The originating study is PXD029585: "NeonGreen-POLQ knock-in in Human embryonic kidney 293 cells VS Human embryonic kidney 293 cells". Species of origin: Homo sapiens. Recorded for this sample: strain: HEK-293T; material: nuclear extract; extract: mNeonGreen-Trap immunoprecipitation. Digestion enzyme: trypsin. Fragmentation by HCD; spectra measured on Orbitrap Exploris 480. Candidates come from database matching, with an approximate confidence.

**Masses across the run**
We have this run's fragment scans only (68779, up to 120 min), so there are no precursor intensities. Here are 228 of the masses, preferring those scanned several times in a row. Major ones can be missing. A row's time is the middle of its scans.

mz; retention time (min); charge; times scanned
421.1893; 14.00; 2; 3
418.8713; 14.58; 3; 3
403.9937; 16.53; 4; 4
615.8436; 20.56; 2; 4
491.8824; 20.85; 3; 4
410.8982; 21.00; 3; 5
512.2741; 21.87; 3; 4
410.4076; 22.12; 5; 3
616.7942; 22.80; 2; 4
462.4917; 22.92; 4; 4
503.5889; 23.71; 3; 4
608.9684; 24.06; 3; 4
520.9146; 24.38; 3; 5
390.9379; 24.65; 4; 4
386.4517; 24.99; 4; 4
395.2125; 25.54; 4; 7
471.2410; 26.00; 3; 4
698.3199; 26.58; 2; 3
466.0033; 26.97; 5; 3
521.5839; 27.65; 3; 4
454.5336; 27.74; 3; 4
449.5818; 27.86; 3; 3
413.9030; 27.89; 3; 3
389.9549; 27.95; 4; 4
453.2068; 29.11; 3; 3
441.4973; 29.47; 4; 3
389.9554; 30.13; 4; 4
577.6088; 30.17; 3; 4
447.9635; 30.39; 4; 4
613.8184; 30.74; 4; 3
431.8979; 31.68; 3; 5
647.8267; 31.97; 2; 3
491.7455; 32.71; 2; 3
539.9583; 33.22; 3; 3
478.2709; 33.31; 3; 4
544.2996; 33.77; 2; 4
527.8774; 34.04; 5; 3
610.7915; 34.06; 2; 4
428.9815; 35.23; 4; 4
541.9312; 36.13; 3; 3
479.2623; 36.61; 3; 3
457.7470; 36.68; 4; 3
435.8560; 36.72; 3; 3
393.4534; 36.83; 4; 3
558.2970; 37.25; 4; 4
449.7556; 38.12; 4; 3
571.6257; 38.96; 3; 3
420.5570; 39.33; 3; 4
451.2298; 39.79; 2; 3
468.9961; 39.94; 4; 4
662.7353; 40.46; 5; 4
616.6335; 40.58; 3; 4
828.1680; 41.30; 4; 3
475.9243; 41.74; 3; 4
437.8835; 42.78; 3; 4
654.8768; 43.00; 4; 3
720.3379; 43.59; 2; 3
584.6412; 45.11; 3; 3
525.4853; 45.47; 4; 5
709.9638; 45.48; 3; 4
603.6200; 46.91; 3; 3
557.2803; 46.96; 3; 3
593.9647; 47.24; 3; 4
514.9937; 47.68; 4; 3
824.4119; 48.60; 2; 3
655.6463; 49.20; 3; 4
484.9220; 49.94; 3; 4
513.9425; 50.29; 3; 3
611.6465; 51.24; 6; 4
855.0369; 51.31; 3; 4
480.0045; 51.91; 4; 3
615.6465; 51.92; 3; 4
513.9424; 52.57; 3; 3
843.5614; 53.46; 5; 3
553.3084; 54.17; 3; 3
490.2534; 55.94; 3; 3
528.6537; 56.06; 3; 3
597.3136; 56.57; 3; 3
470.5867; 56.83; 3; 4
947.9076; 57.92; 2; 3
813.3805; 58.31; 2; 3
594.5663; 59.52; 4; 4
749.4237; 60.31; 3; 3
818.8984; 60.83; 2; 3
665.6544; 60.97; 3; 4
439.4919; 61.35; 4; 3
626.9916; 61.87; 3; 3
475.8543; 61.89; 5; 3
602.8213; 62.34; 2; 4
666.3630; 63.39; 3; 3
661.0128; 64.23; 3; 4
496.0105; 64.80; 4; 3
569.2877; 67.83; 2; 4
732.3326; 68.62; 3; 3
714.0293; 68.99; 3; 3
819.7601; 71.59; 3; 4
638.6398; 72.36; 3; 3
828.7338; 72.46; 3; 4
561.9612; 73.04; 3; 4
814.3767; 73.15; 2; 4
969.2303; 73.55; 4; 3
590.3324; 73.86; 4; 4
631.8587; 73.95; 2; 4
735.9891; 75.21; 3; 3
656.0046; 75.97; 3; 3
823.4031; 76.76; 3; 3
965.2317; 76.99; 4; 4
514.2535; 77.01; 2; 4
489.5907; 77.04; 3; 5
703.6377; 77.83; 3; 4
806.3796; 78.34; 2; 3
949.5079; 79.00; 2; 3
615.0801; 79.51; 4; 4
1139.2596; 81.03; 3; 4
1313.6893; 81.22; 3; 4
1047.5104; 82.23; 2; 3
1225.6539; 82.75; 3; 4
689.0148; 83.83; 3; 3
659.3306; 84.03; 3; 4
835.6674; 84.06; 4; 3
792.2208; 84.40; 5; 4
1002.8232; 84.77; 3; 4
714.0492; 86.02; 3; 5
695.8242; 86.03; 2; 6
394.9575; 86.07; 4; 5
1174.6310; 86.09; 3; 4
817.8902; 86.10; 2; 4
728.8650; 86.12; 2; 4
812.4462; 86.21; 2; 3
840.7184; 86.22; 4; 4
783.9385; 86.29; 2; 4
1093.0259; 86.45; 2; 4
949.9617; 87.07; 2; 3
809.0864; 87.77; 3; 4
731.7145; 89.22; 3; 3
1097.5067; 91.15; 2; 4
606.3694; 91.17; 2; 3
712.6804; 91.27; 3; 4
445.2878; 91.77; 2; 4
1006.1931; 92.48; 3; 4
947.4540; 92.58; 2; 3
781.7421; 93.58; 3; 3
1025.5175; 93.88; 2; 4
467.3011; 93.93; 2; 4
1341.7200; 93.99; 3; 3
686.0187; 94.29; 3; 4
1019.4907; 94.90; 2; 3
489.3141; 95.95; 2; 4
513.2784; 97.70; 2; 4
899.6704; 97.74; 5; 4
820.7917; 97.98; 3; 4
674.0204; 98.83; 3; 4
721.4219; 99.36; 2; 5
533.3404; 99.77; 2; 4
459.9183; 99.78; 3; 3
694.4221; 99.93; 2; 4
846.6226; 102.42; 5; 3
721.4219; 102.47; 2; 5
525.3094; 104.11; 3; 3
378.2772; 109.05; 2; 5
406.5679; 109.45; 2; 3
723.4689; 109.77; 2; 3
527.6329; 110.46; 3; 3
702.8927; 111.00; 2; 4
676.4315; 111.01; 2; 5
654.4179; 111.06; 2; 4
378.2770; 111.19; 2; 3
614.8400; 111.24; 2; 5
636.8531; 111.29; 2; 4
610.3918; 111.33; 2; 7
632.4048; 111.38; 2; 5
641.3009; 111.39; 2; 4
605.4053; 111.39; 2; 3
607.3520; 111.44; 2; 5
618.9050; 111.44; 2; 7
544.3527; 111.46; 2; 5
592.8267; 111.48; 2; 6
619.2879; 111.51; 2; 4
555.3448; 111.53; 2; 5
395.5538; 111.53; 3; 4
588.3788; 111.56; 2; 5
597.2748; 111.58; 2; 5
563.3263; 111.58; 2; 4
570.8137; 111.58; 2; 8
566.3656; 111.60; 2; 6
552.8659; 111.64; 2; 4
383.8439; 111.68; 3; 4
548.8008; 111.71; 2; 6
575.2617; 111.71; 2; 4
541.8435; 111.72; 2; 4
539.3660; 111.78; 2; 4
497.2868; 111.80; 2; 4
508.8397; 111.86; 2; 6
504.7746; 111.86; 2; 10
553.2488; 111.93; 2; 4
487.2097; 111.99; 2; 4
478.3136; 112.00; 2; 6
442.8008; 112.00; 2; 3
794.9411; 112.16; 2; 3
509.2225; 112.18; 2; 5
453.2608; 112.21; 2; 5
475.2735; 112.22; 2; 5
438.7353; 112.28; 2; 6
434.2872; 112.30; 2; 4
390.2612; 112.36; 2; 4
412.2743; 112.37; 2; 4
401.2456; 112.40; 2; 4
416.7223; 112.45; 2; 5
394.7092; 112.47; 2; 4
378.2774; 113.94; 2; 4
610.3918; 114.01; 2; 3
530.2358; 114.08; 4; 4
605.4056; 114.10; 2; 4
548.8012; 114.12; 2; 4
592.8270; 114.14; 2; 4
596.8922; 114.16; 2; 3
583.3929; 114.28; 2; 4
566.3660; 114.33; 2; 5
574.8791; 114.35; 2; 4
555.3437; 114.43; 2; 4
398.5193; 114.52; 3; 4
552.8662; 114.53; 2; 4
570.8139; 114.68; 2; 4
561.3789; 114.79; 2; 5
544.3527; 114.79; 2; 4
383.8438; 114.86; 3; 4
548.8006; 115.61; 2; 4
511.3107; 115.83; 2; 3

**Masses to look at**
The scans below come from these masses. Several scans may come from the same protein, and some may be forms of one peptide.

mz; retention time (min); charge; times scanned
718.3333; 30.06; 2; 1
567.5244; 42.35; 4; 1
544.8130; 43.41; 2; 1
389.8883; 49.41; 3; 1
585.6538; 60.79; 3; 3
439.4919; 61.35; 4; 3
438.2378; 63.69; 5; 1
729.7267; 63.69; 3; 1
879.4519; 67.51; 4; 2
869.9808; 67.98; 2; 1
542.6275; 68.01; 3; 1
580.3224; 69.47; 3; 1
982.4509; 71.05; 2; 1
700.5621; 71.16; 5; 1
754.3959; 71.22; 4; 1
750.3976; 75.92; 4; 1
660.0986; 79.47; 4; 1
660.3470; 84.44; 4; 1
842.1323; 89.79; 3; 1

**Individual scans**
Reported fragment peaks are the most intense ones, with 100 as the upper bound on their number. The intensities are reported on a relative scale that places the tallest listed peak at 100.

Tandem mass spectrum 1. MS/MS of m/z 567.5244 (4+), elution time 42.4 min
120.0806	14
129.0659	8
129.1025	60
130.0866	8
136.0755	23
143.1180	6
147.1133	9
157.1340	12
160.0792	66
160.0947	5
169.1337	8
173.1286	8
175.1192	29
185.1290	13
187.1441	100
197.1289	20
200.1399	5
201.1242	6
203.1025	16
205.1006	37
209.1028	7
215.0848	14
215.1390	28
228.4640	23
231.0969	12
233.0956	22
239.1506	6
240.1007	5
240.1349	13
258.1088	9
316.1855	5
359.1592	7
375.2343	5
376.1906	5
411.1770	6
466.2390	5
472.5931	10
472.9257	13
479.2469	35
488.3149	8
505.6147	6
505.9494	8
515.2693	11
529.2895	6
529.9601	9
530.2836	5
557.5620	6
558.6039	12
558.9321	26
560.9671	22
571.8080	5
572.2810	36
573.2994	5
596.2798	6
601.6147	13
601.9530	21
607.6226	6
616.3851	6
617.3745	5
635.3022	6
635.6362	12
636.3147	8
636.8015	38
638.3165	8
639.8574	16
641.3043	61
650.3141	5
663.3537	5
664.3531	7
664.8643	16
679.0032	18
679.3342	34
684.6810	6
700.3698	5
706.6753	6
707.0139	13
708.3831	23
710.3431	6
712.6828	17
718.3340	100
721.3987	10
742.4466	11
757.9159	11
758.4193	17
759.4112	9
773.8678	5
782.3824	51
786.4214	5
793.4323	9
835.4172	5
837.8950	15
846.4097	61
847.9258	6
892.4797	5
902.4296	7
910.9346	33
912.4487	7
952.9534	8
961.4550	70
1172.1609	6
Peptide candidates:
  MTITEQKYEGEYRYVNSR (very strong)
Protein: ATP-binding cassette sub-family D member 3 (ABCD3, P28288)
Peak identities: imm Y = 136.0755, y1+ = 175.1192, int. TI-CO = 187.1441, int. TI-H2O = 197.1289, int. TE-CO = 203.1025, a2+ = 205.1006, b2-H2O+ = 215.0848, int. TI = 215.1390, int. TE = 231.0969, b2+ = 233.0956, int. EQ = 258.1088, int. TIT = 316.1855, y3+ = 376.1906, y7++ = 479.2469, y9++ = 572.2810, y14+++ = 607.6226, y10++ = 636.8015, y15+++ = 641.3043, y16+++ = 679.0032, y16+++ 13C = 679.3342, y17+++ = 712.6828, y11++ = 718.3340, y12-NH3++ = 773.8678, y12++ = 782.3824, y13-NH3++ = 837.8950, y13++ = 846.4097, y14++ = 910.9346, y15++ = 961.4550

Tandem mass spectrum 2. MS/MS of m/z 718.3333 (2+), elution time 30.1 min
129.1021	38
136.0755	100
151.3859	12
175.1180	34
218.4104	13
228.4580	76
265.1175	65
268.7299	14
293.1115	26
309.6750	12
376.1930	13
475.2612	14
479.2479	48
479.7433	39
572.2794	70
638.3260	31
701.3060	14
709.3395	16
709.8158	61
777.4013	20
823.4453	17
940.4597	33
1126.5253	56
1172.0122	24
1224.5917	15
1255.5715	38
Relative to scan 1, this peptide measures about 831.42 Da lighter. Shared peaks include scan 1's y1+, y3+, y7++ and y9++.
Peptide candidates:
  YEGEYRYVNSR (very strong)
Protein: ATP-binding cassette sub-family D member 3 (ABCD3, P28288)
Peak identities: imm Y = 136.0755, y1+ = 175.1180, a2+ = 265.1175, b2+ = 293.1115, y3+ = 376.1930, y4+ = 475.2612, y7++ = 479.2479, y9++ = 572.2794, y5+ = 638.3260, prec-NH3++ = 709.8158, y6-NH3+ = 777.4013, y7-NH3+ = 940.4597, y9-NH3+ = 1126.5253, y10-NH3+ = 1255.5715

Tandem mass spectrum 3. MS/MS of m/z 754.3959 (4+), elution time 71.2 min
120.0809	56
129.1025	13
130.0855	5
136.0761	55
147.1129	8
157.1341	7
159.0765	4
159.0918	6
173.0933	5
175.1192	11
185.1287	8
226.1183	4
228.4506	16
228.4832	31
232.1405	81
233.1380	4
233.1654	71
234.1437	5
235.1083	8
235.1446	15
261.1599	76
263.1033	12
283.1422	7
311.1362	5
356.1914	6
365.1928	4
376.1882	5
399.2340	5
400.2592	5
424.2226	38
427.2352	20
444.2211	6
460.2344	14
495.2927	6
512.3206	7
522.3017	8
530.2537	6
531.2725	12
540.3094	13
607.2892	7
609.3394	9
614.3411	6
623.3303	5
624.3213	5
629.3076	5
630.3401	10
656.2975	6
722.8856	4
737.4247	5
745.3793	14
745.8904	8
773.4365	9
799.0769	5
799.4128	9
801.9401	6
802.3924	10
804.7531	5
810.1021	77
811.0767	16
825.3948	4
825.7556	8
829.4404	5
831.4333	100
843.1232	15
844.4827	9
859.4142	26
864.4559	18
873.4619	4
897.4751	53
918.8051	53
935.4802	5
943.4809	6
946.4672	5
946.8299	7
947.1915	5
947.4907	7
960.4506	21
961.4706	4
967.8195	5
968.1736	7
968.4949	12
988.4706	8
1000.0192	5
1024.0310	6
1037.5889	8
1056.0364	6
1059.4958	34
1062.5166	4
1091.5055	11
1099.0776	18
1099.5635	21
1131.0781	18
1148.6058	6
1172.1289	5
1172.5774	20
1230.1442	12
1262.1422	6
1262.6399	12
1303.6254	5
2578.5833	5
Peptide candidates:
  LFYVPQRPYM(+15.99)TLGTLRDQVIYPDGR (very strong)
Protein: ATP-binding cassette sub-family D member 3 (ABCD3, P28288)
Peak identities: imm F = 120.0809, imm Y = 136.0761, int. GT = 159.0765, y1+ = 175.1192, int. PQ = 226.1183, y2+ = 232.1405, a2+ = 233.1654, b2+ = 261.1599, b3+ = 424.2226, y4+ = 444.2211, y5+ = 607.2892, y13++ = 745.3793, y20+++ = 799.0769, y20+++ 13C = 799.4128, y14++ = 801.9401, y21+++ = 831.4333, y22+++ = 864.4559, y23+++ = 918.8051, y8+ = 947.4907, y24+++ = 967.8195, b16-NH3++ = 968.4949, y18-CH4SO++ = 1024.0310, y18++ = 1056.0364, y9+ = 1062.5166

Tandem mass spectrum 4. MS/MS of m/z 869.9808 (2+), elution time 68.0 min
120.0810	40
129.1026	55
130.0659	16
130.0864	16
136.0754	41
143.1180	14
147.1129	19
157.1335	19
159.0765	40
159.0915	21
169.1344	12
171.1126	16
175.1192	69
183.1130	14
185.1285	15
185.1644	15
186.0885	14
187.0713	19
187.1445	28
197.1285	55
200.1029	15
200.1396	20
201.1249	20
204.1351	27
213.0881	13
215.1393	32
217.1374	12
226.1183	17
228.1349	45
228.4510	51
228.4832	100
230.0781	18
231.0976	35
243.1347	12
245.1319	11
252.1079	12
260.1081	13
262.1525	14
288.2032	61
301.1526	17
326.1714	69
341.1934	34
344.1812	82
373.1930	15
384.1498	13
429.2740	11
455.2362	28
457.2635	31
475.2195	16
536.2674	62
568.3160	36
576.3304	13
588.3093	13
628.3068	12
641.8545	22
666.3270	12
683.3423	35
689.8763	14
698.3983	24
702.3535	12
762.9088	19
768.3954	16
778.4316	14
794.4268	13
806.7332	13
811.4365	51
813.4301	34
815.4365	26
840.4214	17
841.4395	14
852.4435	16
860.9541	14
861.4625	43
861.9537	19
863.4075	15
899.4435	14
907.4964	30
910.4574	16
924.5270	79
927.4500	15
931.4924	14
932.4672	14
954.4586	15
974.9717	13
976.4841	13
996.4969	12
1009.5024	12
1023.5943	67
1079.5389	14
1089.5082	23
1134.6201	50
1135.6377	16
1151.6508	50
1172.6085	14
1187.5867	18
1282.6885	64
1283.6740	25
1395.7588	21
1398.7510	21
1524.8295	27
Peptide candidates:
  ITELMQVLKDLNHGK (very strong)
Protein: ATP-binding cassette sub-family D member 3 (ABCD3, P28288)
Peak identities: y1-H2O+ = 129.1026, y1-NH3+ = 130.0864, y1+ = 147.1129, a2+ = 187.1445, b2-H2O+ = 197.1285, int. QV-CO = 200.1396, y2+ = 204.1351, int. TE-H2O = 213.0881, b2+ = 215.1393, int. LM-CO = 217.1374, int. QV = 228.1349, int. TE = 231.0976, int. EL = 243.1347, int. LM = 245.1319, int. NH = 252.1079, int. MQ = 260.1081, b3-H2O+ = 326.1714, y3+ = 341.1934, b3+ = 344.1812, int. LMQ = 373.1930, a4+ = 429.2740, y4+ = 455.2362, b4+ = 457.2635, int. TELM = 475.2195, y5+ = 568.3160, y10++ = 576.3304, b5+ = 588.3093, y11++ = 641.8545, y6-NH3+ = 666.3270, y6+ = 683.3423, y12-NH3++ = 689.8763, y12++ = 698.3983, y13++ = 762.9088, y7-NH3+ = 794.4268, y7+ = 811.4365, y14++ = 813.4301, b7+ = 815.4365, prec-NH3++ = 861.4625, y8-NH3+ = 907.4964, y8+ = 924.5270, y9+ = 1023.5943, y10-NH3+ = 1134.6201, y10+ = 1151.6508, y11+ = 1282.6885, y12+ = 1395.7588, b12+ = 1398.7510, y13+ = 1524.8295

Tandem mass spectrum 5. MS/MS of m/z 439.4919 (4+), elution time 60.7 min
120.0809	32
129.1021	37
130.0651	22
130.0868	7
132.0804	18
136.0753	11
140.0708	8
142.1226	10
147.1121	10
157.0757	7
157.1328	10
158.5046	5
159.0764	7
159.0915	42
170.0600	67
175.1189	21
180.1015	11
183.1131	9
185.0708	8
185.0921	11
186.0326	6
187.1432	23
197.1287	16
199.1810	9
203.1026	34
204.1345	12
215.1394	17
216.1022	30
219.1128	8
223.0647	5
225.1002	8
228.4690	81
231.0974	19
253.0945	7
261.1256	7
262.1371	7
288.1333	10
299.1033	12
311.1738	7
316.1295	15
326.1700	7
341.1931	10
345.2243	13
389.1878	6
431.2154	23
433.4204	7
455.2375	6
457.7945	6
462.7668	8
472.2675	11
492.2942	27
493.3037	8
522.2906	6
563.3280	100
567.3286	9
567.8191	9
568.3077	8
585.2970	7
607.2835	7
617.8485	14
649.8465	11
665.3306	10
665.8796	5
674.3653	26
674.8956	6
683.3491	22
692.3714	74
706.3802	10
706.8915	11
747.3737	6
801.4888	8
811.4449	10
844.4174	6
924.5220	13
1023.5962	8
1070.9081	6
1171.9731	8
Compared with scan 4, this peptide measures about 15.99 Da heavier. Shared peaks include scan 4's y1+, y2+, y3+, y4+, y6+, y7+, y8+ and y9+. Moved by the same mass, divided by the ion's charge: scan 4's y11++ to 649.8465, y12++ to 706.3802.
Peptide candidates:
  ITELM(+15.99)QVLKDLNHGK (very strong)
Protein: ATP-binding cassette sub-family D member 3 (ABCD3, P28288)
Peak identities: y1-H2O+ = 129.1021, y1-NH3+ = 130.0868, y1+ = 147.1121, a2+ = 187.1432, b2-H2O+ = 197.1287, y2+ = 204.1345, b2+ = 215.1394, b3-H2O+ = 326.1700, y3+ = 341.1931, y4+ = 455.2375, y8++ = 462.7668, y10-H2O++ = 567.3286, y10-NH3++ = 567.8191, y11-CH4SO++ = 617.8485, y11++ = 649.8465, y6-H2O+ = 665.3306, y6+ = 683.3491, y12++ = 706.3802, y7+ = 811.4449, y8+ = 924.5220, y9+ = 1023.5962
Looks chimeric with: WEAFGLR/2 at m/z 439.73, with y1+ = 175.1189, b2+ = 316.1295, y3+ = 345.2243, y4+ = 492.2942, y5+ = 563.3280, y6+ = 692.3714

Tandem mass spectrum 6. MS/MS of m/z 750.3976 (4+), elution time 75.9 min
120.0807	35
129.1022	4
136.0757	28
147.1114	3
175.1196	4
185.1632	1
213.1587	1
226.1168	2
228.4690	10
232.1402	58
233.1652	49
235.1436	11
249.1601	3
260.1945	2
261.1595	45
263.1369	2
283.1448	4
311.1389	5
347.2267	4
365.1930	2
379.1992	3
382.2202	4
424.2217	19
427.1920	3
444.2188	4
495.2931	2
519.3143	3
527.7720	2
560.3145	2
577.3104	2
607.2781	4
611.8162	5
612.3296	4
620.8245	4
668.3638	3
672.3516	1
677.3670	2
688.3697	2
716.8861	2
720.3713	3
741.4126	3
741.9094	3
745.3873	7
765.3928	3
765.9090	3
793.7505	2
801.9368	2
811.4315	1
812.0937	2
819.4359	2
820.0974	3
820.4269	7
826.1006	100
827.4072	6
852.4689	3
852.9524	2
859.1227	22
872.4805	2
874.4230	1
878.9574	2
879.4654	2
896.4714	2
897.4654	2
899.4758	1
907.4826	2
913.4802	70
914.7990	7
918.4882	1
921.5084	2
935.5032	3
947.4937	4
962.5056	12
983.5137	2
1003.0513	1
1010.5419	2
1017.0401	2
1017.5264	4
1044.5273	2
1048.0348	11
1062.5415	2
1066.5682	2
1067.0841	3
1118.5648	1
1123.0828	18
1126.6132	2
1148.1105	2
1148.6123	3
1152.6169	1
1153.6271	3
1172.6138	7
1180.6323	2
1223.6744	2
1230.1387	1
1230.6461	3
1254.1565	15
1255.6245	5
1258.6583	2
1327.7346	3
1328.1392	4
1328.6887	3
Relative to scan 3, the neutral mass is about 15.99 Da lighter. Shared peaks include scan 3's b3+, y1+, y2+, y4+, y5+, y8+, y13++ and y14++. Shifted by that mass, divided by the ion's charge: that scan's y18++ to 1048.0348, y20+++ to 793.7505, y21+++ to 826.1006, y22+++ to 859.1227, y23+++ to 913.4802.
Peptide candidates:
  LFYVPQRPYMTLGTLRDQVIYPDGR (very strong)
Protein: ATP-binding cassette sub-family D member 3 (ABCD3, P28288)
Peak identities: imm F = 120.0807, imm Y = 136.0757, y1+ = 175.1196, int. VI = 213.1587, y2+ = 232.1402, a2+ = 233.1652, b2+ = 261.1595, int. FY-CO = 283.1448, int. FY = 311.1389, int. PQR = 382.2202, b3+ = 424.2217, y4-NH3+ = 427.1920, y4+ = 444.2188, y5+ = 607.2781, y16+++ = 612.3296, y12++ = 716.8861, y6+ = 720.3713, y13++ = 745.3873, y20+++ = 793.7505, y14++ = 801.9368, y7+ = 819.4359, y21+++ = 826.1006, y15++ = 852.4689, y22+++ = 859.1227, y23+++ = 913.4802, y8+ = 947.4937, y24+++ = 962.5056, b17-H2O++ = 1017.5264, y9-H2O+ = 1044.5273, y18++ = 1048.0348, y9+ = 1062.5415, y21-NH3++ = 1230.1387, y21-NH3++ 13C = 1230.6461

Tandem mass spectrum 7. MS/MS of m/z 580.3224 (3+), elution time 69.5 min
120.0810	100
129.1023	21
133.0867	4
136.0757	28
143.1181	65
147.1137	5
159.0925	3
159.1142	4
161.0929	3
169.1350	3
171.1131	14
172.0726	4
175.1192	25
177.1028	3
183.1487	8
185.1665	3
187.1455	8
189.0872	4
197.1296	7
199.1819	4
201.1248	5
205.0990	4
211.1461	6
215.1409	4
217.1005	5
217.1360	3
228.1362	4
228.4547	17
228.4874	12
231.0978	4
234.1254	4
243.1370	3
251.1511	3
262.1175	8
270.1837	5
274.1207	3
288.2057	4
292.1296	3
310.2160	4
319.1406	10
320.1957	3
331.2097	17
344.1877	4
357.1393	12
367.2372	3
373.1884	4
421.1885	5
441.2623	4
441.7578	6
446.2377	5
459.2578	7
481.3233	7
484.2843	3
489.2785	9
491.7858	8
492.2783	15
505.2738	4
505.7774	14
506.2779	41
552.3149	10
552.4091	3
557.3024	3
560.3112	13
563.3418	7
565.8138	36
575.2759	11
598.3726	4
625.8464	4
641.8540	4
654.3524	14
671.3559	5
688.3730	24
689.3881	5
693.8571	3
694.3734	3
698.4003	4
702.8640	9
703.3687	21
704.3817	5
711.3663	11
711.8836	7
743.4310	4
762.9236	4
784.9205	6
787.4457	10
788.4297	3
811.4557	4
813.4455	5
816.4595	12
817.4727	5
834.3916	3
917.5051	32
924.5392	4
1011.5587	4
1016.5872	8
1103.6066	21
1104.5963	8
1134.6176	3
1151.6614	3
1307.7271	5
The same neutral mass as scan 4, at another charge. Recurring here: that scan's y1+, y7+, y8+, y10+, y11++, y12++, y13++ and y14++.
Peptide candidates:
  ITELMQVLKDLNHGK (strong)
Protein: ATP-binding cassette sub-family D member 3 (ABCD3, P28288)
Peak identities: y1-H2O+ = 129.1023, y1+ = 147.1137, a2+ = 187.1455, b2-H2O+ = 197.1296, b2+ = 215.1409, b3+ = 344.1877, y11++ = 641.8540, y12-H2O++ = 689.3881, y12++ = 698.4003, y13++ = 762.9236, b14-NH3++ = 788.4297, y7+ = 811.4557, y14++ = 813.4455, y8+ = 924.5392, y10-NH3+ = 1134.6176, y10+ = 1151.6614

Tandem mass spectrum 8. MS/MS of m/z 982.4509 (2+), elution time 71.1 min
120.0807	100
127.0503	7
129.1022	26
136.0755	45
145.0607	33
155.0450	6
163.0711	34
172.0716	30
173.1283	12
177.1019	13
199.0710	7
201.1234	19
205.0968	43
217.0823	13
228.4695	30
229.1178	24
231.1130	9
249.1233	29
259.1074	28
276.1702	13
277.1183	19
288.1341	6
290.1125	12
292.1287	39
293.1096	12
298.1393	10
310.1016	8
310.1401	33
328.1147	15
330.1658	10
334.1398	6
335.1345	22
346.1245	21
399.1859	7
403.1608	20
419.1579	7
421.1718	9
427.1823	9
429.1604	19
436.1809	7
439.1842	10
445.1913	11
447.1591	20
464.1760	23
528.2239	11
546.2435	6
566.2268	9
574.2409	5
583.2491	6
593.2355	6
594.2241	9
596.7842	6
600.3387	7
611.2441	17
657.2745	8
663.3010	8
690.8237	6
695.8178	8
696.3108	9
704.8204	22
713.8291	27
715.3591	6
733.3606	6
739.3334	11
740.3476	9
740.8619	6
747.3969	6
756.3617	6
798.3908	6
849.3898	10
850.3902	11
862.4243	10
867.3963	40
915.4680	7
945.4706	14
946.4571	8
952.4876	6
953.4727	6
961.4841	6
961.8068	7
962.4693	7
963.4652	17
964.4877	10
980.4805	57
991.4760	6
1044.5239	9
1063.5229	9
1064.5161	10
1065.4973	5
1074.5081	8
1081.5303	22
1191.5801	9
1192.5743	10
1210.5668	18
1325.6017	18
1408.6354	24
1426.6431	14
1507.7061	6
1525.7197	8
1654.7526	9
Peptide candidates:
  GNYEFKQITEDTVEFGS (very strong)
Protein: ATP-binding cassette sub-family D member 3 (ABCD3, P28288)
Peak identities: imm F = 120.0807, imm Y = 136.0755, y2-H2O+ = 145.0607, b2-NH3+ = 155.0450, y2+ = 163.0711, b2+ = 172.0716, int. TV-CO = 173.1283, int. FG-CO = 177.1019, int. DT-H2O = 199.0710, int. TV = 201.1234, int. FG = 205.0968, int. DT = 217.0823, int. VE = 229.1178, int. EF-CO = 249.1233, int. EF-H2O = 259.1074, int. FK = 276.1702, int. EF = 277.1183, y3-H2O+ = 292.1287, y3+ = 310.1401, int. TED-H2O = 328.1147, int. TVE = 330.1658, int. EFG = 334.1398, b3+ = 335.1345, int. TED = 346.1245, y4-H2O+ = 421.1718, a4+ = 436.1809, y4+ = 439.1842, int. EDTV = 445.1913, b4+ = 464.1760, a5+ = 583.2491, b5-H2O+ = 593.2355, b5-NH3+ = 594.2241, b10-H2O++ = 596.7842, b5+ = 611.2441, b11++ = 663.3010, b12-H2O++ = 704.8204, b12++ = 713.8291, b6+ = 739.3334, b7-H2O+ = 849.3898, b7-H2O+ 13C = 850.3902, b7+ = 867.3963, a8+ = 952.4876, b8-H2O+ = 962.4693, b8-NH3+ = 963.4652, b8+ = 980.4805, b9-H2O+ = 1063.5229, b9+ = 1081.5303, b10-H2O+ = 1192.5743, b10+ = 1210.5668, b11+ = 1325.6017, b12-H2O+ = 1408.6354, b12+ = 1426.6431, b13-H2O+ = 1507.7061, b13+ = 1525.7197, b14+ = 1654.7526

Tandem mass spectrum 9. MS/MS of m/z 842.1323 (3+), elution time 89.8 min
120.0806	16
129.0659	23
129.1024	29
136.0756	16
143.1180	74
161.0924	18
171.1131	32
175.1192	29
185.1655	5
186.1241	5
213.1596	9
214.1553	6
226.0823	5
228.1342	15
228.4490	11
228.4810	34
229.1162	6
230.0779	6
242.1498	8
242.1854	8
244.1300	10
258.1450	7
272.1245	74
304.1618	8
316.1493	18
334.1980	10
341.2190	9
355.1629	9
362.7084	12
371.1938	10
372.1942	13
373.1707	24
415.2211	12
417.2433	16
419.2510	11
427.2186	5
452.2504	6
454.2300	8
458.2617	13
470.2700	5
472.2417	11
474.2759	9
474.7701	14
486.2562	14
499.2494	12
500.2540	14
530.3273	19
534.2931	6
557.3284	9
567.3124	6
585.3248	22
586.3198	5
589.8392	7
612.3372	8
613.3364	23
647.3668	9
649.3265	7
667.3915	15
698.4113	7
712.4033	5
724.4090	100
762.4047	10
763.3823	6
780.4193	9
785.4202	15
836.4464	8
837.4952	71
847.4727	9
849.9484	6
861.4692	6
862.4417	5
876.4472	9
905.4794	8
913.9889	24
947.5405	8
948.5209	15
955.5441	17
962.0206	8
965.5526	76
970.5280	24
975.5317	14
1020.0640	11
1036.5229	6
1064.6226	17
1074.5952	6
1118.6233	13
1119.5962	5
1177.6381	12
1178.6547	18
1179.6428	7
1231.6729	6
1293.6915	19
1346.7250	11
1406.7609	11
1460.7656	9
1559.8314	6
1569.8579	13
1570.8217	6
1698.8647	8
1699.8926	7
Peptide candidates:
  GISDLVLKEYLDNVQLGHILER (very strong)
Protein: ATP-binding cassette sub-family D member 3 (ABCD3, P28288)
Peak identities: imm Y = 136.0756, a2+ = 143.1180, b2+ = 171.1131, y1+ = 175.1192, int. LV-CO = 185.1655, int. LV = 213.1596, int. QL-CO = 214.1553, int. VQ = 228.1342, int. DL = 229.1162, int. DN = 230.0779, int. QL = 242.1498, int. LK = 242.1854, b3+ = 258.1450, y2+ = 304.1618, int. ISD = 316.1493, y5++ = 334.1980, int. VQL = 341.2190, b4-H2O+ = 355.1629, y6++ = 362.7084, b4+ = 373.1707, int. SDLV = 415.2211, y3+ = 417.2433, y7++ = 419.2510, a5+ = 458.2617, y8-H2O++ = 474.2759, y8-NH3++ = 474.7701, b5+ = 486.2562, y4+ = 530.3273, int. LKEY = 534.2931, a6+ = 557.3284, b6-H2O+ = 567.3124, b6+ = 585.3248, y10++ = 589.8392, y5+ = 667.3915, b7+ = 698.4113, y6+ = 724.4090, b14++ = 780.4193, y13++ = 785.4202, prec-NH3+++ = 836.4464, y7+ = 837.4952, y14++ = 849.9484, y15-NH3++ = 905.4794, y15++ = 913.9889, y8-H2O+ = 947.5405, y8-NH3+ = 948.5209, b9+ = 955.5441, y16-NH3++ = 962.0206, y8+ = 965.5526, y16++ = 970.5280, y17++ = 1020.0640, y9+ = 1064.6226, b10+ = 1118.6233, y20++ = 1177.6381, y10+ = 1178.6547, y11+ = 1293.6915, b12+ = 1346.7250, y12+ = 1406.7609, b13+ = 1460.7656, b14+ = 1559.8314, y13+ = 1569.8579, y14+ = 1698.8647

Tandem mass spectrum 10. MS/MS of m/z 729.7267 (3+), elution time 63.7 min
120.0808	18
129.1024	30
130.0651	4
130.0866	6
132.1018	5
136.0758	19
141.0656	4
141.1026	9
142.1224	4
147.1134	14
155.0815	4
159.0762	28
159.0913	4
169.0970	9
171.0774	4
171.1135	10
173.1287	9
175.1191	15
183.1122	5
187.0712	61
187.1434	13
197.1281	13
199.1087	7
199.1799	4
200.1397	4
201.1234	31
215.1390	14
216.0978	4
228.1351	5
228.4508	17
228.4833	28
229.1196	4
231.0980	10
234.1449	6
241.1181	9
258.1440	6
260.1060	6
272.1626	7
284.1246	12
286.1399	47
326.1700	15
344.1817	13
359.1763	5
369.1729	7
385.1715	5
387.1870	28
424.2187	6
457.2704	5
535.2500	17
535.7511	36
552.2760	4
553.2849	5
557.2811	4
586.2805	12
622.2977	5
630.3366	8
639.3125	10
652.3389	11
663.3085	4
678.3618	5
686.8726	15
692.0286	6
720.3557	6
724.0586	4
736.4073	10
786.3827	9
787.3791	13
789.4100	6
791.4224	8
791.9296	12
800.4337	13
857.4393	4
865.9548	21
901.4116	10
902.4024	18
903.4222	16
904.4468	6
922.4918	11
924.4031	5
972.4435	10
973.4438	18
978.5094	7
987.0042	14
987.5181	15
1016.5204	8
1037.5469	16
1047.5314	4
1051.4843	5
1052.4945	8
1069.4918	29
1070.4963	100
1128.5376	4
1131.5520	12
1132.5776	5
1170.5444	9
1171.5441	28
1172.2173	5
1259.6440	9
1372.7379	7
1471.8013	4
Compared with scan 4, the neutral mass is about 448.21 Da heavier. Recurring here: that scan's b2+, b3+ and b4+. Shifted by that mass: scan 4's y2+ to 652.3389 (y5+ here), y3+ to 789.4100 (y6+ here), y5+ to 1016.5204 (y8+ here), y6+ to 1131.5520 (y9+ here), y7+ to 1259.6440 (y10+ here).
Peptide candidates:
  ITELMQVLKDLNHGKYER (very strong)
Protein: ATP-binding cassette sub-family D member 3 (ABCD3, P28288)
Peak identities: imm Y = 136.0758, y1+ = 175.1191, a2+ = 187.1434, b2-H2O+ = 197.1281, b2+ = 215.1390, b3-H2O+ = 326.1700, b3+ = 344.1817, int. MQV = 359.1763, b4+ = 457.2704, y9-H2O++ = 557.2811, y10++ = 630.3366, y5+ = 652.3389, y11-NH3++ = 678.3618, y11++ = 686.8726, y17+++ = 692.0286, prec-NH3+++ = 724.0586, y12++ = 736.4073, y6+ = 789.4100, y13-H2O++ = 791.4224, y13-NH3++ = 791.9296, y13++ = 800.4337, y14-NH3++ = 857.4393, y14++ = 865.9548, y15++ = 922.4918, y16-NH3++ = 978.5094, y16++ = 987.0042, y8+ = 1016.5204, y17++ = 1037.5469, y9+ = 1131.5520, y10+ = 1259.6440, y11+ = 1372.7379, y12+ = 1471.8013

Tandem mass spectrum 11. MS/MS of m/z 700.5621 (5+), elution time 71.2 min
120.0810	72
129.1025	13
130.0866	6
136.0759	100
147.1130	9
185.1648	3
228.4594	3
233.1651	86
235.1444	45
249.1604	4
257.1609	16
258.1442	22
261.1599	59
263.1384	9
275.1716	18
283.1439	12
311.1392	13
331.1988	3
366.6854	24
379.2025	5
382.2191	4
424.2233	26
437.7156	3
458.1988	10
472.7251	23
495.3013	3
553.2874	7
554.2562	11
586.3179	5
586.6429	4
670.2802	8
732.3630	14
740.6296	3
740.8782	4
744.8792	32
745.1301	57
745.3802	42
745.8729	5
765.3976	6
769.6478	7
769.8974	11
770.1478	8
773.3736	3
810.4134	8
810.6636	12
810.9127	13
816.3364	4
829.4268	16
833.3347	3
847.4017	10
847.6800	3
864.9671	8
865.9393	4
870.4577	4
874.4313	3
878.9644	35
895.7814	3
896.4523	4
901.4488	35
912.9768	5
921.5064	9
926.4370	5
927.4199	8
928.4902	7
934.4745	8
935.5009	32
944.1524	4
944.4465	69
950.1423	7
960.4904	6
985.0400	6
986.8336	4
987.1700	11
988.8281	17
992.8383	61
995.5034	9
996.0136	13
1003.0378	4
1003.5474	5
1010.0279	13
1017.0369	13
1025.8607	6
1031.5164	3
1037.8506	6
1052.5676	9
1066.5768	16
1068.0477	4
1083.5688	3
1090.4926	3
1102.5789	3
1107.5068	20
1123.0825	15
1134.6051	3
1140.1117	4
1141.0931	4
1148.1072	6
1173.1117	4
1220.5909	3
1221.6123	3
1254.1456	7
Relative to scan 6, the neutral mass is about 500.21 Da heavier. Shared peaks include that scan's b2+ and b3+. Shifted by that mass, divided by the ion's charge: that scan's y2+ to 732.3630 (y6+ here), y4+ to 944.4465 (y8+ here), y5+ to 1107.5068 (y9+ here), y6+ to 1220.5909 (y10+ here), y13++ to 995.5034 (y17++ here).
Peptide candidates:
  LFYVPQRPYMTLGTLRDQVIYPDGREDQK (strong)
Protein: ATP-binding cassette sub-family D member 3 (ABCD3, P28288)
Peak identities: imm F = 120.0810, y1-H2O+ = 129.1025, y1-NH3+ = 130.0866, imm Y = 136.0759, y1+ = 147.1130, a2+ = 233.1651, int. YV-CO = 235.1444, y2-H2O+ = 257.1609, y2-NH3+ = 258.1442, b2+ = 261.1599, int. YV = 263.1384, y2+ = 275.1716, int. FY-CO = 283.1439, int. FY = 311.1392, y6++ = 366.6854, int. PQR = 382.2191, b3+ = 424.2233, int. DGRE = 458.1988, y8++ = 472.7251, y9++ = 554.2562, int. PDGRED = 670.2802, y6+ = 732.3630, int. PQRPYM = 773.3736, y8-H2O+ = 926.4370, y8-NH3+ = 927.4199, y8+ = 944.4465, y24+++ = 960.4904, y25+++ = 992.8383, y17++ = 995.5034, y17++ 13C = 996.0136, y26+++ = 1025.8607, y19++ = 1102.5789, y9+ = 1107.5068, b19++ = 1140.1117, y10+ = 1220.5909

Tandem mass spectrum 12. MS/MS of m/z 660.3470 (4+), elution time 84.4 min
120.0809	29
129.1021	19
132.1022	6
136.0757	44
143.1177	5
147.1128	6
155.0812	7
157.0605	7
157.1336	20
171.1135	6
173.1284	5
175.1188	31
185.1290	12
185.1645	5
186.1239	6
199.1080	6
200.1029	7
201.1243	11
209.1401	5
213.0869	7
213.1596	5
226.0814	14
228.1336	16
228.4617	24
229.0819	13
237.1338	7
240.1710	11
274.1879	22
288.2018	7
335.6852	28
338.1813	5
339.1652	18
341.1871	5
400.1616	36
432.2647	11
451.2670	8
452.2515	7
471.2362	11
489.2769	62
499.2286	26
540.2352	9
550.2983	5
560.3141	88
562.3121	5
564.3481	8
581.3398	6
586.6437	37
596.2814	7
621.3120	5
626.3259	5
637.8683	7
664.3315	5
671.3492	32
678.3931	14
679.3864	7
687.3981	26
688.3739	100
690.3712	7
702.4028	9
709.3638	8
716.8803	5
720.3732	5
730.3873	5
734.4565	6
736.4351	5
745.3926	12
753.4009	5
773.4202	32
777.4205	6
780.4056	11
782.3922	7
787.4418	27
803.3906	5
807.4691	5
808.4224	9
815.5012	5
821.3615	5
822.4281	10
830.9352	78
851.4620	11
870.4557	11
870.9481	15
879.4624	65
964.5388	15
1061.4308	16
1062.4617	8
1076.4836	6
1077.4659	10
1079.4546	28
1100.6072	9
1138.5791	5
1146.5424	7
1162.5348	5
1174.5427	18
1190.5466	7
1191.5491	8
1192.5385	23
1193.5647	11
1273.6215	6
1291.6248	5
Peptide candidates:
  FDHVPLATPN(+0.98)GDVLIRDLNFEVR (very strong)
Protein: ATP-binding cassette sub-family D member 3 (ABCD3, P28288)
Peak identities: imm F = 120.0809, y1+ = 175.1188, y2+ = 274.1879, b3+ = 400.1616, a4+ = 471.2362, b4+ = 499.2286, y4+ = 550.2983, y15+++ = 586.6437, b5+ = 596.2814, b17+++ = 621.3120, y10++ = 637.8683, y11-H2O++ = 678.3931, y11++ = 687.3981, b6+ = 709.3638, y13++ = 773.4202, y6+ = 777.4205, b7+ = 780.4056, y14-NH3++ = 822.4281, y14++ = 830.9352, y15-H2O++ = 870.4557, y15-NH3++ = 870.9481, y15++ = 879.4624

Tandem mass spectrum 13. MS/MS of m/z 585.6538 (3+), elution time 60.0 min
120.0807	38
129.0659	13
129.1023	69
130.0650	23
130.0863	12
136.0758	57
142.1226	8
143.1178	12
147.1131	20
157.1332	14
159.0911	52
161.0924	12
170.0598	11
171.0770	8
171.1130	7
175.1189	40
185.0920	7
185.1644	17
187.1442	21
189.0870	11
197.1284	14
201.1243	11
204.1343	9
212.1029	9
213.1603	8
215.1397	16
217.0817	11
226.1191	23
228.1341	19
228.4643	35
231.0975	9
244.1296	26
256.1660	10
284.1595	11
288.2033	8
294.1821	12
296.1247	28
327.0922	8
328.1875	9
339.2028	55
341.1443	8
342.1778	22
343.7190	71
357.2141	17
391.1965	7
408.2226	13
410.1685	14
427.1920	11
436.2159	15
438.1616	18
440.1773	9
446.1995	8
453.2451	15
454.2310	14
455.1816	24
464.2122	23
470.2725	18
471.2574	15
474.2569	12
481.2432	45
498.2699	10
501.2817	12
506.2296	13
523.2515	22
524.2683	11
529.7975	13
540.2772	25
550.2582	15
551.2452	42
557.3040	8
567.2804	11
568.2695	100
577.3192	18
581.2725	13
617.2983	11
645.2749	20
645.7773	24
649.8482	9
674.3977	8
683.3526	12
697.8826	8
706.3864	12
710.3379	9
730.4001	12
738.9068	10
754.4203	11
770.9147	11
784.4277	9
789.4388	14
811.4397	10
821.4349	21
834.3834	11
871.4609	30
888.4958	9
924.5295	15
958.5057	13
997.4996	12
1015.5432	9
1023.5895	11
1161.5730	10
Same neutral mass as scan 5, in a different charge state. Recurring here: that scan's y1+, y2+, y6+, y7+, y8+, y9+, y11++ and y12++.
Peptide candidates:
  ITELM(+15.99)QVLKDLNHGK (strong)
Protein: ATP-binding cassette sub-family D member 3 (ABCD3, P28288)
Peak identities: y1-H2O+ = 129.1023, y1-NH3+ = 130.0863, y1+ = 147.1131, a2+ = 187.1442, b2-H2O+ = 197.1284, y2+ = 204.1343, b2+ = 215.1397, y6++ = 342.1778, y11++ = 649.8482, y6+ = 683.3526, y12-NH3++ = 697.8826, y12++ = 706.3864, y13++ = 770.9147, y14-CH4SO++ = 789.4388, y7+ = 811.4397, y14++ = 821.4349, y8+ = 924.5295, y9+ = 1023.5895

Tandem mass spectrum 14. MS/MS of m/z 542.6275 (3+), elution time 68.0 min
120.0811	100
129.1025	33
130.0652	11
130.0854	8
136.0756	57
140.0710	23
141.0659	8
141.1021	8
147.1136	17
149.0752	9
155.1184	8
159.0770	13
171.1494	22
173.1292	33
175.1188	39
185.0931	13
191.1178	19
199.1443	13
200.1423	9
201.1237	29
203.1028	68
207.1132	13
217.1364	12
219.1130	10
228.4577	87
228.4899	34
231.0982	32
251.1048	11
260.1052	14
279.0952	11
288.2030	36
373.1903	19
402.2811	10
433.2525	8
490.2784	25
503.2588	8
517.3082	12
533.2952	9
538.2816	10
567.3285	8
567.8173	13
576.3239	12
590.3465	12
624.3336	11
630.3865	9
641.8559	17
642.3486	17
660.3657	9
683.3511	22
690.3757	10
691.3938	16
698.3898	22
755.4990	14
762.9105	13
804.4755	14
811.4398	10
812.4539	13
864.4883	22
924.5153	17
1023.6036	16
Relative to scan 7, this peptide measures about 113.08 Da lighter. Recurring here: scan 7's y1+, y7+, y11++, y12++ and y13++. Shifted by that mass: scan 7's b3+ to 231.0982 (b2+ here).
Peptide candidates:
  TELMQVLKDLNHGK (very strong)
Protein: ATP-binding cassette sub-family D member 3 (ABCD3, P28288)
Peak identities: y1-H2O+ = 129.1025, y1-NH3+ = 130.0854, y1+ = 147.1136, a2+ = 203.1028, b2+ = 231.0982, int. LMQ = 373.1903, y10-H2O++ = 567.3285, y10-NH3++ = 567.8173, y10++ = 576.3239, y11++ = 641.8559, y6+ = 683.3511, y12++ = 698.3898, y13++ = 762.9105, y7+ = 811.4398, y8+ = 924.5153, y9+ = 1023.6036

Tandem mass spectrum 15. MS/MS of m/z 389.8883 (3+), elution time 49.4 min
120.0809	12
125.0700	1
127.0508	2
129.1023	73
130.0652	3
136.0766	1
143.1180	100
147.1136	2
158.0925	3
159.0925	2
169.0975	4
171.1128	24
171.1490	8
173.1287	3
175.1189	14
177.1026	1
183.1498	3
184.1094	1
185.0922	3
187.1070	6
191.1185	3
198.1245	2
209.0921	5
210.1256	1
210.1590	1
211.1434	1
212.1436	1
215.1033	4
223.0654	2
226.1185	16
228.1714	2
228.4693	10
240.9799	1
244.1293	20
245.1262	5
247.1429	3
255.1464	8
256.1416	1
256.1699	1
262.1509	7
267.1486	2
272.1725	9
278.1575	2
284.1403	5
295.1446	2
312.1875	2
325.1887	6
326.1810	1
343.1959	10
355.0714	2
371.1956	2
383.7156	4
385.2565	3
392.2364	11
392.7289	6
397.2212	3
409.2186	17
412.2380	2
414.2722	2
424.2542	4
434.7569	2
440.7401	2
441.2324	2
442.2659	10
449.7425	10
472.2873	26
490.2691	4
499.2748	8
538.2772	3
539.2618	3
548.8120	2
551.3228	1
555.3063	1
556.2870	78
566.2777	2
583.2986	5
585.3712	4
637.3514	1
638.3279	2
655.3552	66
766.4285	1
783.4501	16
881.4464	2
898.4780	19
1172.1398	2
Peptide candidates:
  AVVDKVFFSR (very strong)
Protein: ATP-binding cassette sub-family D member 3 (ABCD3, P28288)
Peak identities: imm F = 120.0809, a2+ = 143.1180, y1-NH3+ = 158.0925, b2+ = 171.1128, y1+ = 175.1189, int. VD-CO = 187.1070, int. VD = 215.1033, int. KV = 228.1714, int. DK = 244.1293, y2-NH3+ = 245.1262, int. VF = 247.1429, y2+ = 262.1509, int. FF-CO = 267.1486, int. FF = 295.1446, int. VDK = 343.1959, y6-NH3++ = 383.7156, y3+ = 409.2186, y7-H2O++ = 440.7401, y7-NH3++ = 441.2324, int. VVDK = 442.2659, y7++ = 449.7425, y8-H2O++ = 490.2691, y8++ = 499.2748, y4-H2O+ = 538.2772, y4-NH3+ = 539.2618, y9++ = 548.8120, y4+ = 556.2870, y5-H2O+ = 637.3514, y5-NH3+ = 638.3279, y5+ = 655.3552, y6-NH3+ = 766.4285, y6+ = 783.4501, y7-NH3+ = 881.4464, y7+ = 898.4780
Looks chimeric with: GNKPWISLPR/3 at m/z 389.89, with y2+ = 272.1725, y3+ = 385.2565, b4+ = 397.2212, y4+ = 472.2873, b5+ = 583.2986, y5+ = 585.3712

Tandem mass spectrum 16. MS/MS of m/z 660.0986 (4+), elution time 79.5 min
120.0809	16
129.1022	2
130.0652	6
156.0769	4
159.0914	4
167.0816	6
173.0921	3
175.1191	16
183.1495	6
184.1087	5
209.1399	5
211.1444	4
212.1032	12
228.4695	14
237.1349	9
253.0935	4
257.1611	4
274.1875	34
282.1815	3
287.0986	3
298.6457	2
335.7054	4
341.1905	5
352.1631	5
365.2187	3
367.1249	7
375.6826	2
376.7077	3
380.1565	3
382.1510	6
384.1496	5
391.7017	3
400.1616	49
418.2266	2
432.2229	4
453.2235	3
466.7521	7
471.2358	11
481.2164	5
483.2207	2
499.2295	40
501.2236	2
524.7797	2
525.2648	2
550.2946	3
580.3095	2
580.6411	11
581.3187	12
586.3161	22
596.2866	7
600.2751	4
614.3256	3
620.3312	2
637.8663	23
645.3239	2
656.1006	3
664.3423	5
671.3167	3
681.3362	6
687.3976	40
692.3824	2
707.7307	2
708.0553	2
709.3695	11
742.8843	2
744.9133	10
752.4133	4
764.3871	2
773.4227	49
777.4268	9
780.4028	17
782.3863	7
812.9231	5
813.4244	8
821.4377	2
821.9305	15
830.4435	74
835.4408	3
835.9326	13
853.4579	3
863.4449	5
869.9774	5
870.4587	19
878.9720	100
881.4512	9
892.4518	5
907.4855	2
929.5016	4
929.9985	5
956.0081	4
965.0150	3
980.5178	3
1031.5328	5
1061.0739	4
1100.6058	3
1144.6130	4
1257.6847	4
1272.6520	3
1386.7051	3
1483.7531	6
Relative to scan 12, the neutral mass is about 0.99 Da lighter. Recurring here: that scan's b7+, y1+, y2+, y4+, y6+, y10++, y11++ and y13++. Shifted by that mass, divided by the ion's charge: scan 12's y14++ to 830.4435, y15++ to 878.9720, y15+++ to 586.3161.
Peptide candidates:
  FDHVPLATPNGDVLIRDLNFEVR (very strong)
Protein: ATP-binding cassette sub-family D member 3 (ABCD3, P28288)
Peak identities: imm F = 120.0809, int. AT = 173.0921, y1+ = 175.1191, int. PL-CO = 183.1495, int. PN-CO = 184.1087, int. HV-CO = 209.1399, int. PL = 211.1444, int. PN = 212.1032, int. HV = 237.1349, int. DH = 253.0935, y2-NH3+ = 257.1611, y2+ = 274.1875, int. PLA = 282.1815, int. NGD = 287.0986, b5++ = 298.6457, int. DHV = 352.1631, b3-H2O+ = 382.1510, int. PNGD = 384.1496, b3+ = 400.1616, b8-H2O++ = 432.2229, a4+ = 471.2358, b4-H2O+ = 481.2164, int. PNGDV = 483.2207, b4+ = 499.2295, y8++ = 524.7797, y4+ = 550.2946, y9++ = 581.3187, y15+++ = 586.3161, b5+ = 596.2866, y10++ = 637.8663, y5+ = 664.3423, y11++ = 687.3976, b6+ = 709.3695, y12++ = 744.9133, a7+ = 752.4133, y13++ = 773.4227, y6+ = 777.4268, b7+ = 780.4028, y14-H2O++ = 821.4377, y14-NH3++ = 821.9305, y14++ = 830.4435, a8+ = 853.4579, b8-H2O+ = 863.4449, y15-NH3++ = 870.4587, y15++ = 878.9720, b8+ = 881.4512, y7+ = 892.4518, y16++ = 929.5016, y16++ 13C = 929.9985, y17-H2O++ = 956.0081, y17++ = 965.0150, y8-NH3+ = 1031.5328, y19-H2O++ = 1061.0739, y9-NH3+ = 1144.6130, y10-NH3+ = 1257.6847

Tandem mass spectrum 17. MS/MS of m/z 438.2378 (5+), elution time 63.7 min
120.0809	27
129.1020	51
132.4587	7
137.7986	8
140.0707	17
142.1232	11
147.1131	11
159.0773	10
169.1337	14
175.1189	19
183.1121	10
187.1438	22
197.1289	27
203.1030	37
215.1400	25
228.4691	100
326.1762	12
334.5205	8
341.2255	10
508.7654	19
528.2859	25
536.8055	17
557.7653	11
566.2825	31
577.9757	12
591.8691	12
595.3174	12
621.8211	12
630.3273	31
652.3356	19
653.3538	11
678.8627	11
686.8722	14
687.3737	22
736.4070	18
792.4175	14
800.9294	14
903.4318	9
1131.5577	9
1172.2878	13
The same neutral mass as scan 10, in a different charge state and at about the same time. The peaks in common include scan 10's b2+, y1+, y5+, y9+, y10++, y11++ and y12++.
Peptide candidates:
  ITELMQVLKDLNHGKYER (very strong)
Protein: ATP-binding cassette sub-family D member 3 (ABCD3, P28288)
Peak identities: y1+ = 175.1189, a2+ = 187.1438, b2-H2O+ = 197.1289, b2+ = 215.1400, b3-H2O+ = 326.1762, y8++ = 508.7654, y9-NH3++ = 557.7653, y9++ = 566.2825, y4+ = 595.3174, y10-NH3++ = 621.8211, y10++ = 630.3273, y5+ = 652.3356, y11++ = 686.8722, y11++ 13C = 687.3737, y12++ = 736.4070, y7+ = 903.4318, y9+ = 1131.5577

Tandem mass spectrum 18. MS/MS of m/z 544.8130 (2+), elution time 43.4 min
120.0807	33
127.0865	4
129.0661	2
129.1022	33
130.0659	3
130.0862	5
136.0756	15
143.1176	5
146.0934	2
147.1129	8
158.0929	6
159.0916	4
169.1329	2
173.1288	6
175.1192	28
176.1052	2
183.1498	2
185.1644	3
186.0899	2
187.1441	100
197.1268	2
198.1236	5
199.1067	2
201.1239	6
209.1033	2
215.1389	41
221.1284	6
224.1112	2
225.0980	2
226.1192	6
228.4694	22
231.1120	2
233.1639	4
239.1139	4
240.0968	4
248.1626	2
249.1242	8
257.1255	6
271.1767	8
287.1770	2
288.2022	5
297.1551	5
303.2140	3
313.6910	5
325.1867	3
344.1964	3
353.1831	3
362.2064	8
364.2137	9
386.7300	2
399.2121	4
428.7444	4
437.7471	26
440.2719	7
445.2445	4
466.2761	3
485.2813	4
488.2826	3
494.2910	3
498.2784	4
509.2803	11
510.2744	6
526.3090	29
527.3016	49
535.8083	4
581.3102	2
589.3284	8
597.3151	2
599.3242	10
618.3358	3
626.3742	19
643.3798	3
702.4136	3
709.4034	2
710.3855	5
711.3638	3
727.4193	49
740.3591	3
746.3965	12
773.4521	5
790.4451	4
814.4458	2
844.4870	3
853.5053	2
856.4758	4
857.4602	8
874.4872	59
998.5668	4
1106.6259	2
Peptide candidates:
  TLFTVSHRK (very strong)
Protein: ATP-binding cassette sub-family D member 3 (ABCD3, P28288)
Peak identities: imm F = 120.0807, y1-H2O+ = 129.1022, y1-NH3+ = 130.0862, y1+ = 147.1129, int. TV-CO = 173.1288, a2+ = 187.1441, b2-H2O+ = 197.1268, int. TV = 201.1239, b2+ = 215.1389, int. FT-CO = 221.1284, int. SH = 225.0980, int. FT-H2O = 231.1120, int. FT = 249.1242, y2+ = 303.2140, y5++ = 313.6910, b3-H2O+ = 344.1964, b3+ = 362.2064, y6++ = 364.2137, y7-H2O++ = 428.7444, y7++ = 437.7471, y3+ = 440.2719, b4-H2O+ = 445.2445, y8-H2O++ = 485.2813, y8++ = 494.2910, y4-NH3+ = 510.2744, y4+ = 527.3016, prec-H2O++ = 535.8083, y5+ = 626.3742, y6-H2O+ = 709.4034, y6-NH3+ = 710.3855, y6+ = 727.4193, y7-H2O+ = 856.4758, y7-NH3+ = 857.4602, y7+ = 874.4872

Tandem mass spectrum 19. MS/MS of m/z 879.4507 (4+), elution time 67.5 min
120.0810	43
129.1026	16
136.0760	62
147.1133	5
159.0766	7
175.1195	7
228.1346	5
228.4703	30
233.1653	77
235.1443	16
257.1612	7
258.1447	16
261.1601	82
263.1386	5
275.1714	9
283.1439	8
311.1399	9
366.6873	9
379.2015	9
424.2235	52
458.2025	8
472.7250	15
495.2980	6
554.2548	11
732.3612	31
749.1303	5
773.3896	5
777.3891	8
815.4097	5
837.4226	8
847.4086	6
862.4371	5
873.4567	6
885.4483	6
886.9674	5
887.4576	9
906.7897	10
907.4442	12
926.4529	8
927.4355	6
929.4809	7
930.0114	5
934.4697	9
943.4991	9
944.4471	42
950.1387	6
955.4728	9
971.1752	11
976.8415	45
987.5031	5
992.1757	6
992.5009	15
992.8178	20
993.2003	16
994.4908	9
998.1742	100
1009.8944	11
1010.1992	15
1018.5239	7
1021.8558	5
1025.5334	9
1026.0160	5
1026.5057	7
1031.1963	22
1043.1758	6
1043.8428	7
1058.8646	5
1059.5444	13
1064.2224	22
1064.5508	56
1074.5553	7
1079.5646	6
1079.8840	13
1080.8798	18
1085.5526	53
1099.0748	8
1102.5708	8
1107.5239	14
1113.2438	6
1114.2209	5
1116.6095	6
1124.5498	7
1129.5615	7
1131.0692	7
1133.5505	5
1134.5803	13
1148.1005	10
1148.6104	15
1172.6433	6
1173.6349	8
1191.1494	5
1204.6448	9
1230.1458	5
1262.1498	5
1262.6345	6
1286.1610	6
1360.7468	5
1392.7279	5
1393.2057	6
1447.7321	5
Compared with scan 11, the neutral mass is about 16.00 Da heavier. The peaks in common include that scan's y2+, y6+, y6++, y8+, y8++, y9+, y9++ and y19++. Moved by the same mass, divided by the ion's charge: that scan's b19++ to 1148.1005, y25+++ to 998.1742, y26+++ to 1031.1963.
Peptide candidates:
  LFYVPQRPYM(+15.99)TLGTLRDQVIYPDGREDQK (strong)
Protein: ATP-binding cassette sub-family D member 3 (ABCD3, P28288)
Peak identities: imm F = 120.0810, y1-H2O+ = 129.1026, imm Y = 136.0760, y1+ = 147.1133, int. GT = 159.0766, int. QV = 228.1346, a2+ = 233.1653, int. YV-CO = 235.1443, y2-H2O+ = 257.1612, y2-NH3+ = 258.1447, b2+ = 261.1601, int. YV = 263.1386, y2+ = 275.1714, int. FY-CO = 283.1439, int. FY = 311.1399, y6++ = 366.6873, b3+ = 424.2235, int. DGRE = 458.2025, y8++ = 472.7250, y9++ = 554.2548, y6+ = 732.3612, y8+ = 944.4471, y25+++ = 998.1742, b17-H2O++ = 1025.5334, b17-NH3++ = 1026.0160, y26+++ = 1031.1963, b27+++ = 1080.8798, y27+++ = 1085.5526, y19++ = 1102.5708, y9+ = 1107.5239, y28+++ = 1134.5803, b19++ = 1148.1005, b19++ 13C = 1148.6104, b20++ = 1204.6448, b21++ = 1286.1610, y12+ = 1447.7321

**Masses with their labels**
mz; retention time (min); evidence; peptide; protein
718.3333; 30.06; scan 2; YEGEYRYVNSR; ABCD3
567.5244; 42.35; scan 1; MTITEQKYEGEYRYVNSR; ABCD3
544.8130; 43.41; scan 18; TLFTVSHRK; ABCD3
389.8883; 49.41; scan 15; AVVDKVFFSR; ABCD3
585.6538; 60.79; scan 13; ITELM(+15.99)QVLKDLNHGK; ABCD3
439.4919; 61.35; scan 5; ITELM(+15.99)QVLKDLNHGK; ABCD3
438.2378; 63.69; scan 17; ITELMQVLKDLNHGKYER; ABCD3
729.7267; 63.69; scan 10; ITELMQVLKDLNHGKYER; ABCD3
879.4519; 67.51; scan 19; LFYVPQRPYM(+15.99)TLGTLRDQVIYPDGREDQK; ABCD3
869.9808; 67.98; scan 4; ITELMQVLKDLNHGK; ABCD3
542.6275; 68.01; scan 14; TELMQVLKDLNHGK; ABCD3
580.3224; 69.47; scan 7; ITELMQVLKDLNHGK; ABCD3
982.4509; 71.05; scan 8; GNYEFKQITEDTVEFGS; ABCD3
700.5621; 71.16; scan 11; LFYVPQRPYMTLGTLRDQVIYPDGREDQK; ABCD3
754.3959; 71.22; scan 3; LFYVPQRPYM(+15.99)TLGTLRDQVIYPDGR; ABCD3
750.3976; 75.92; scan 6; LFYVPQRPYMTLGTLRDQVIYPDGR; ABCD3
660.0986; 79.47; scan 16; FDHVPLATPNGDVLIRDLNFEVR; ABCD3
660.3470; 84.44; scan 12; FDHVPLATPN(+0.98)GDVLIRDLNFEVR; ABCD3
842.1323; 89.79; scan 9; GISDLVLKEYLDNVQLGHILER; ABCD3

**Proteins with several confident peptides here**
- Scans 1, 2, 3, 4, 5, 6, 7, 8, 9, 10, 11, 12, 13, 14, 15, 16, 17, 18 and 19: 12 peptides of ATP-binding cassette sub-family D member 3 (ABCD3, P28288). These scans cover residues 57-66, 254-271, 391-408, 442-464, 505-533, 536-557, 619-627 and 643-659 of its 659 residues.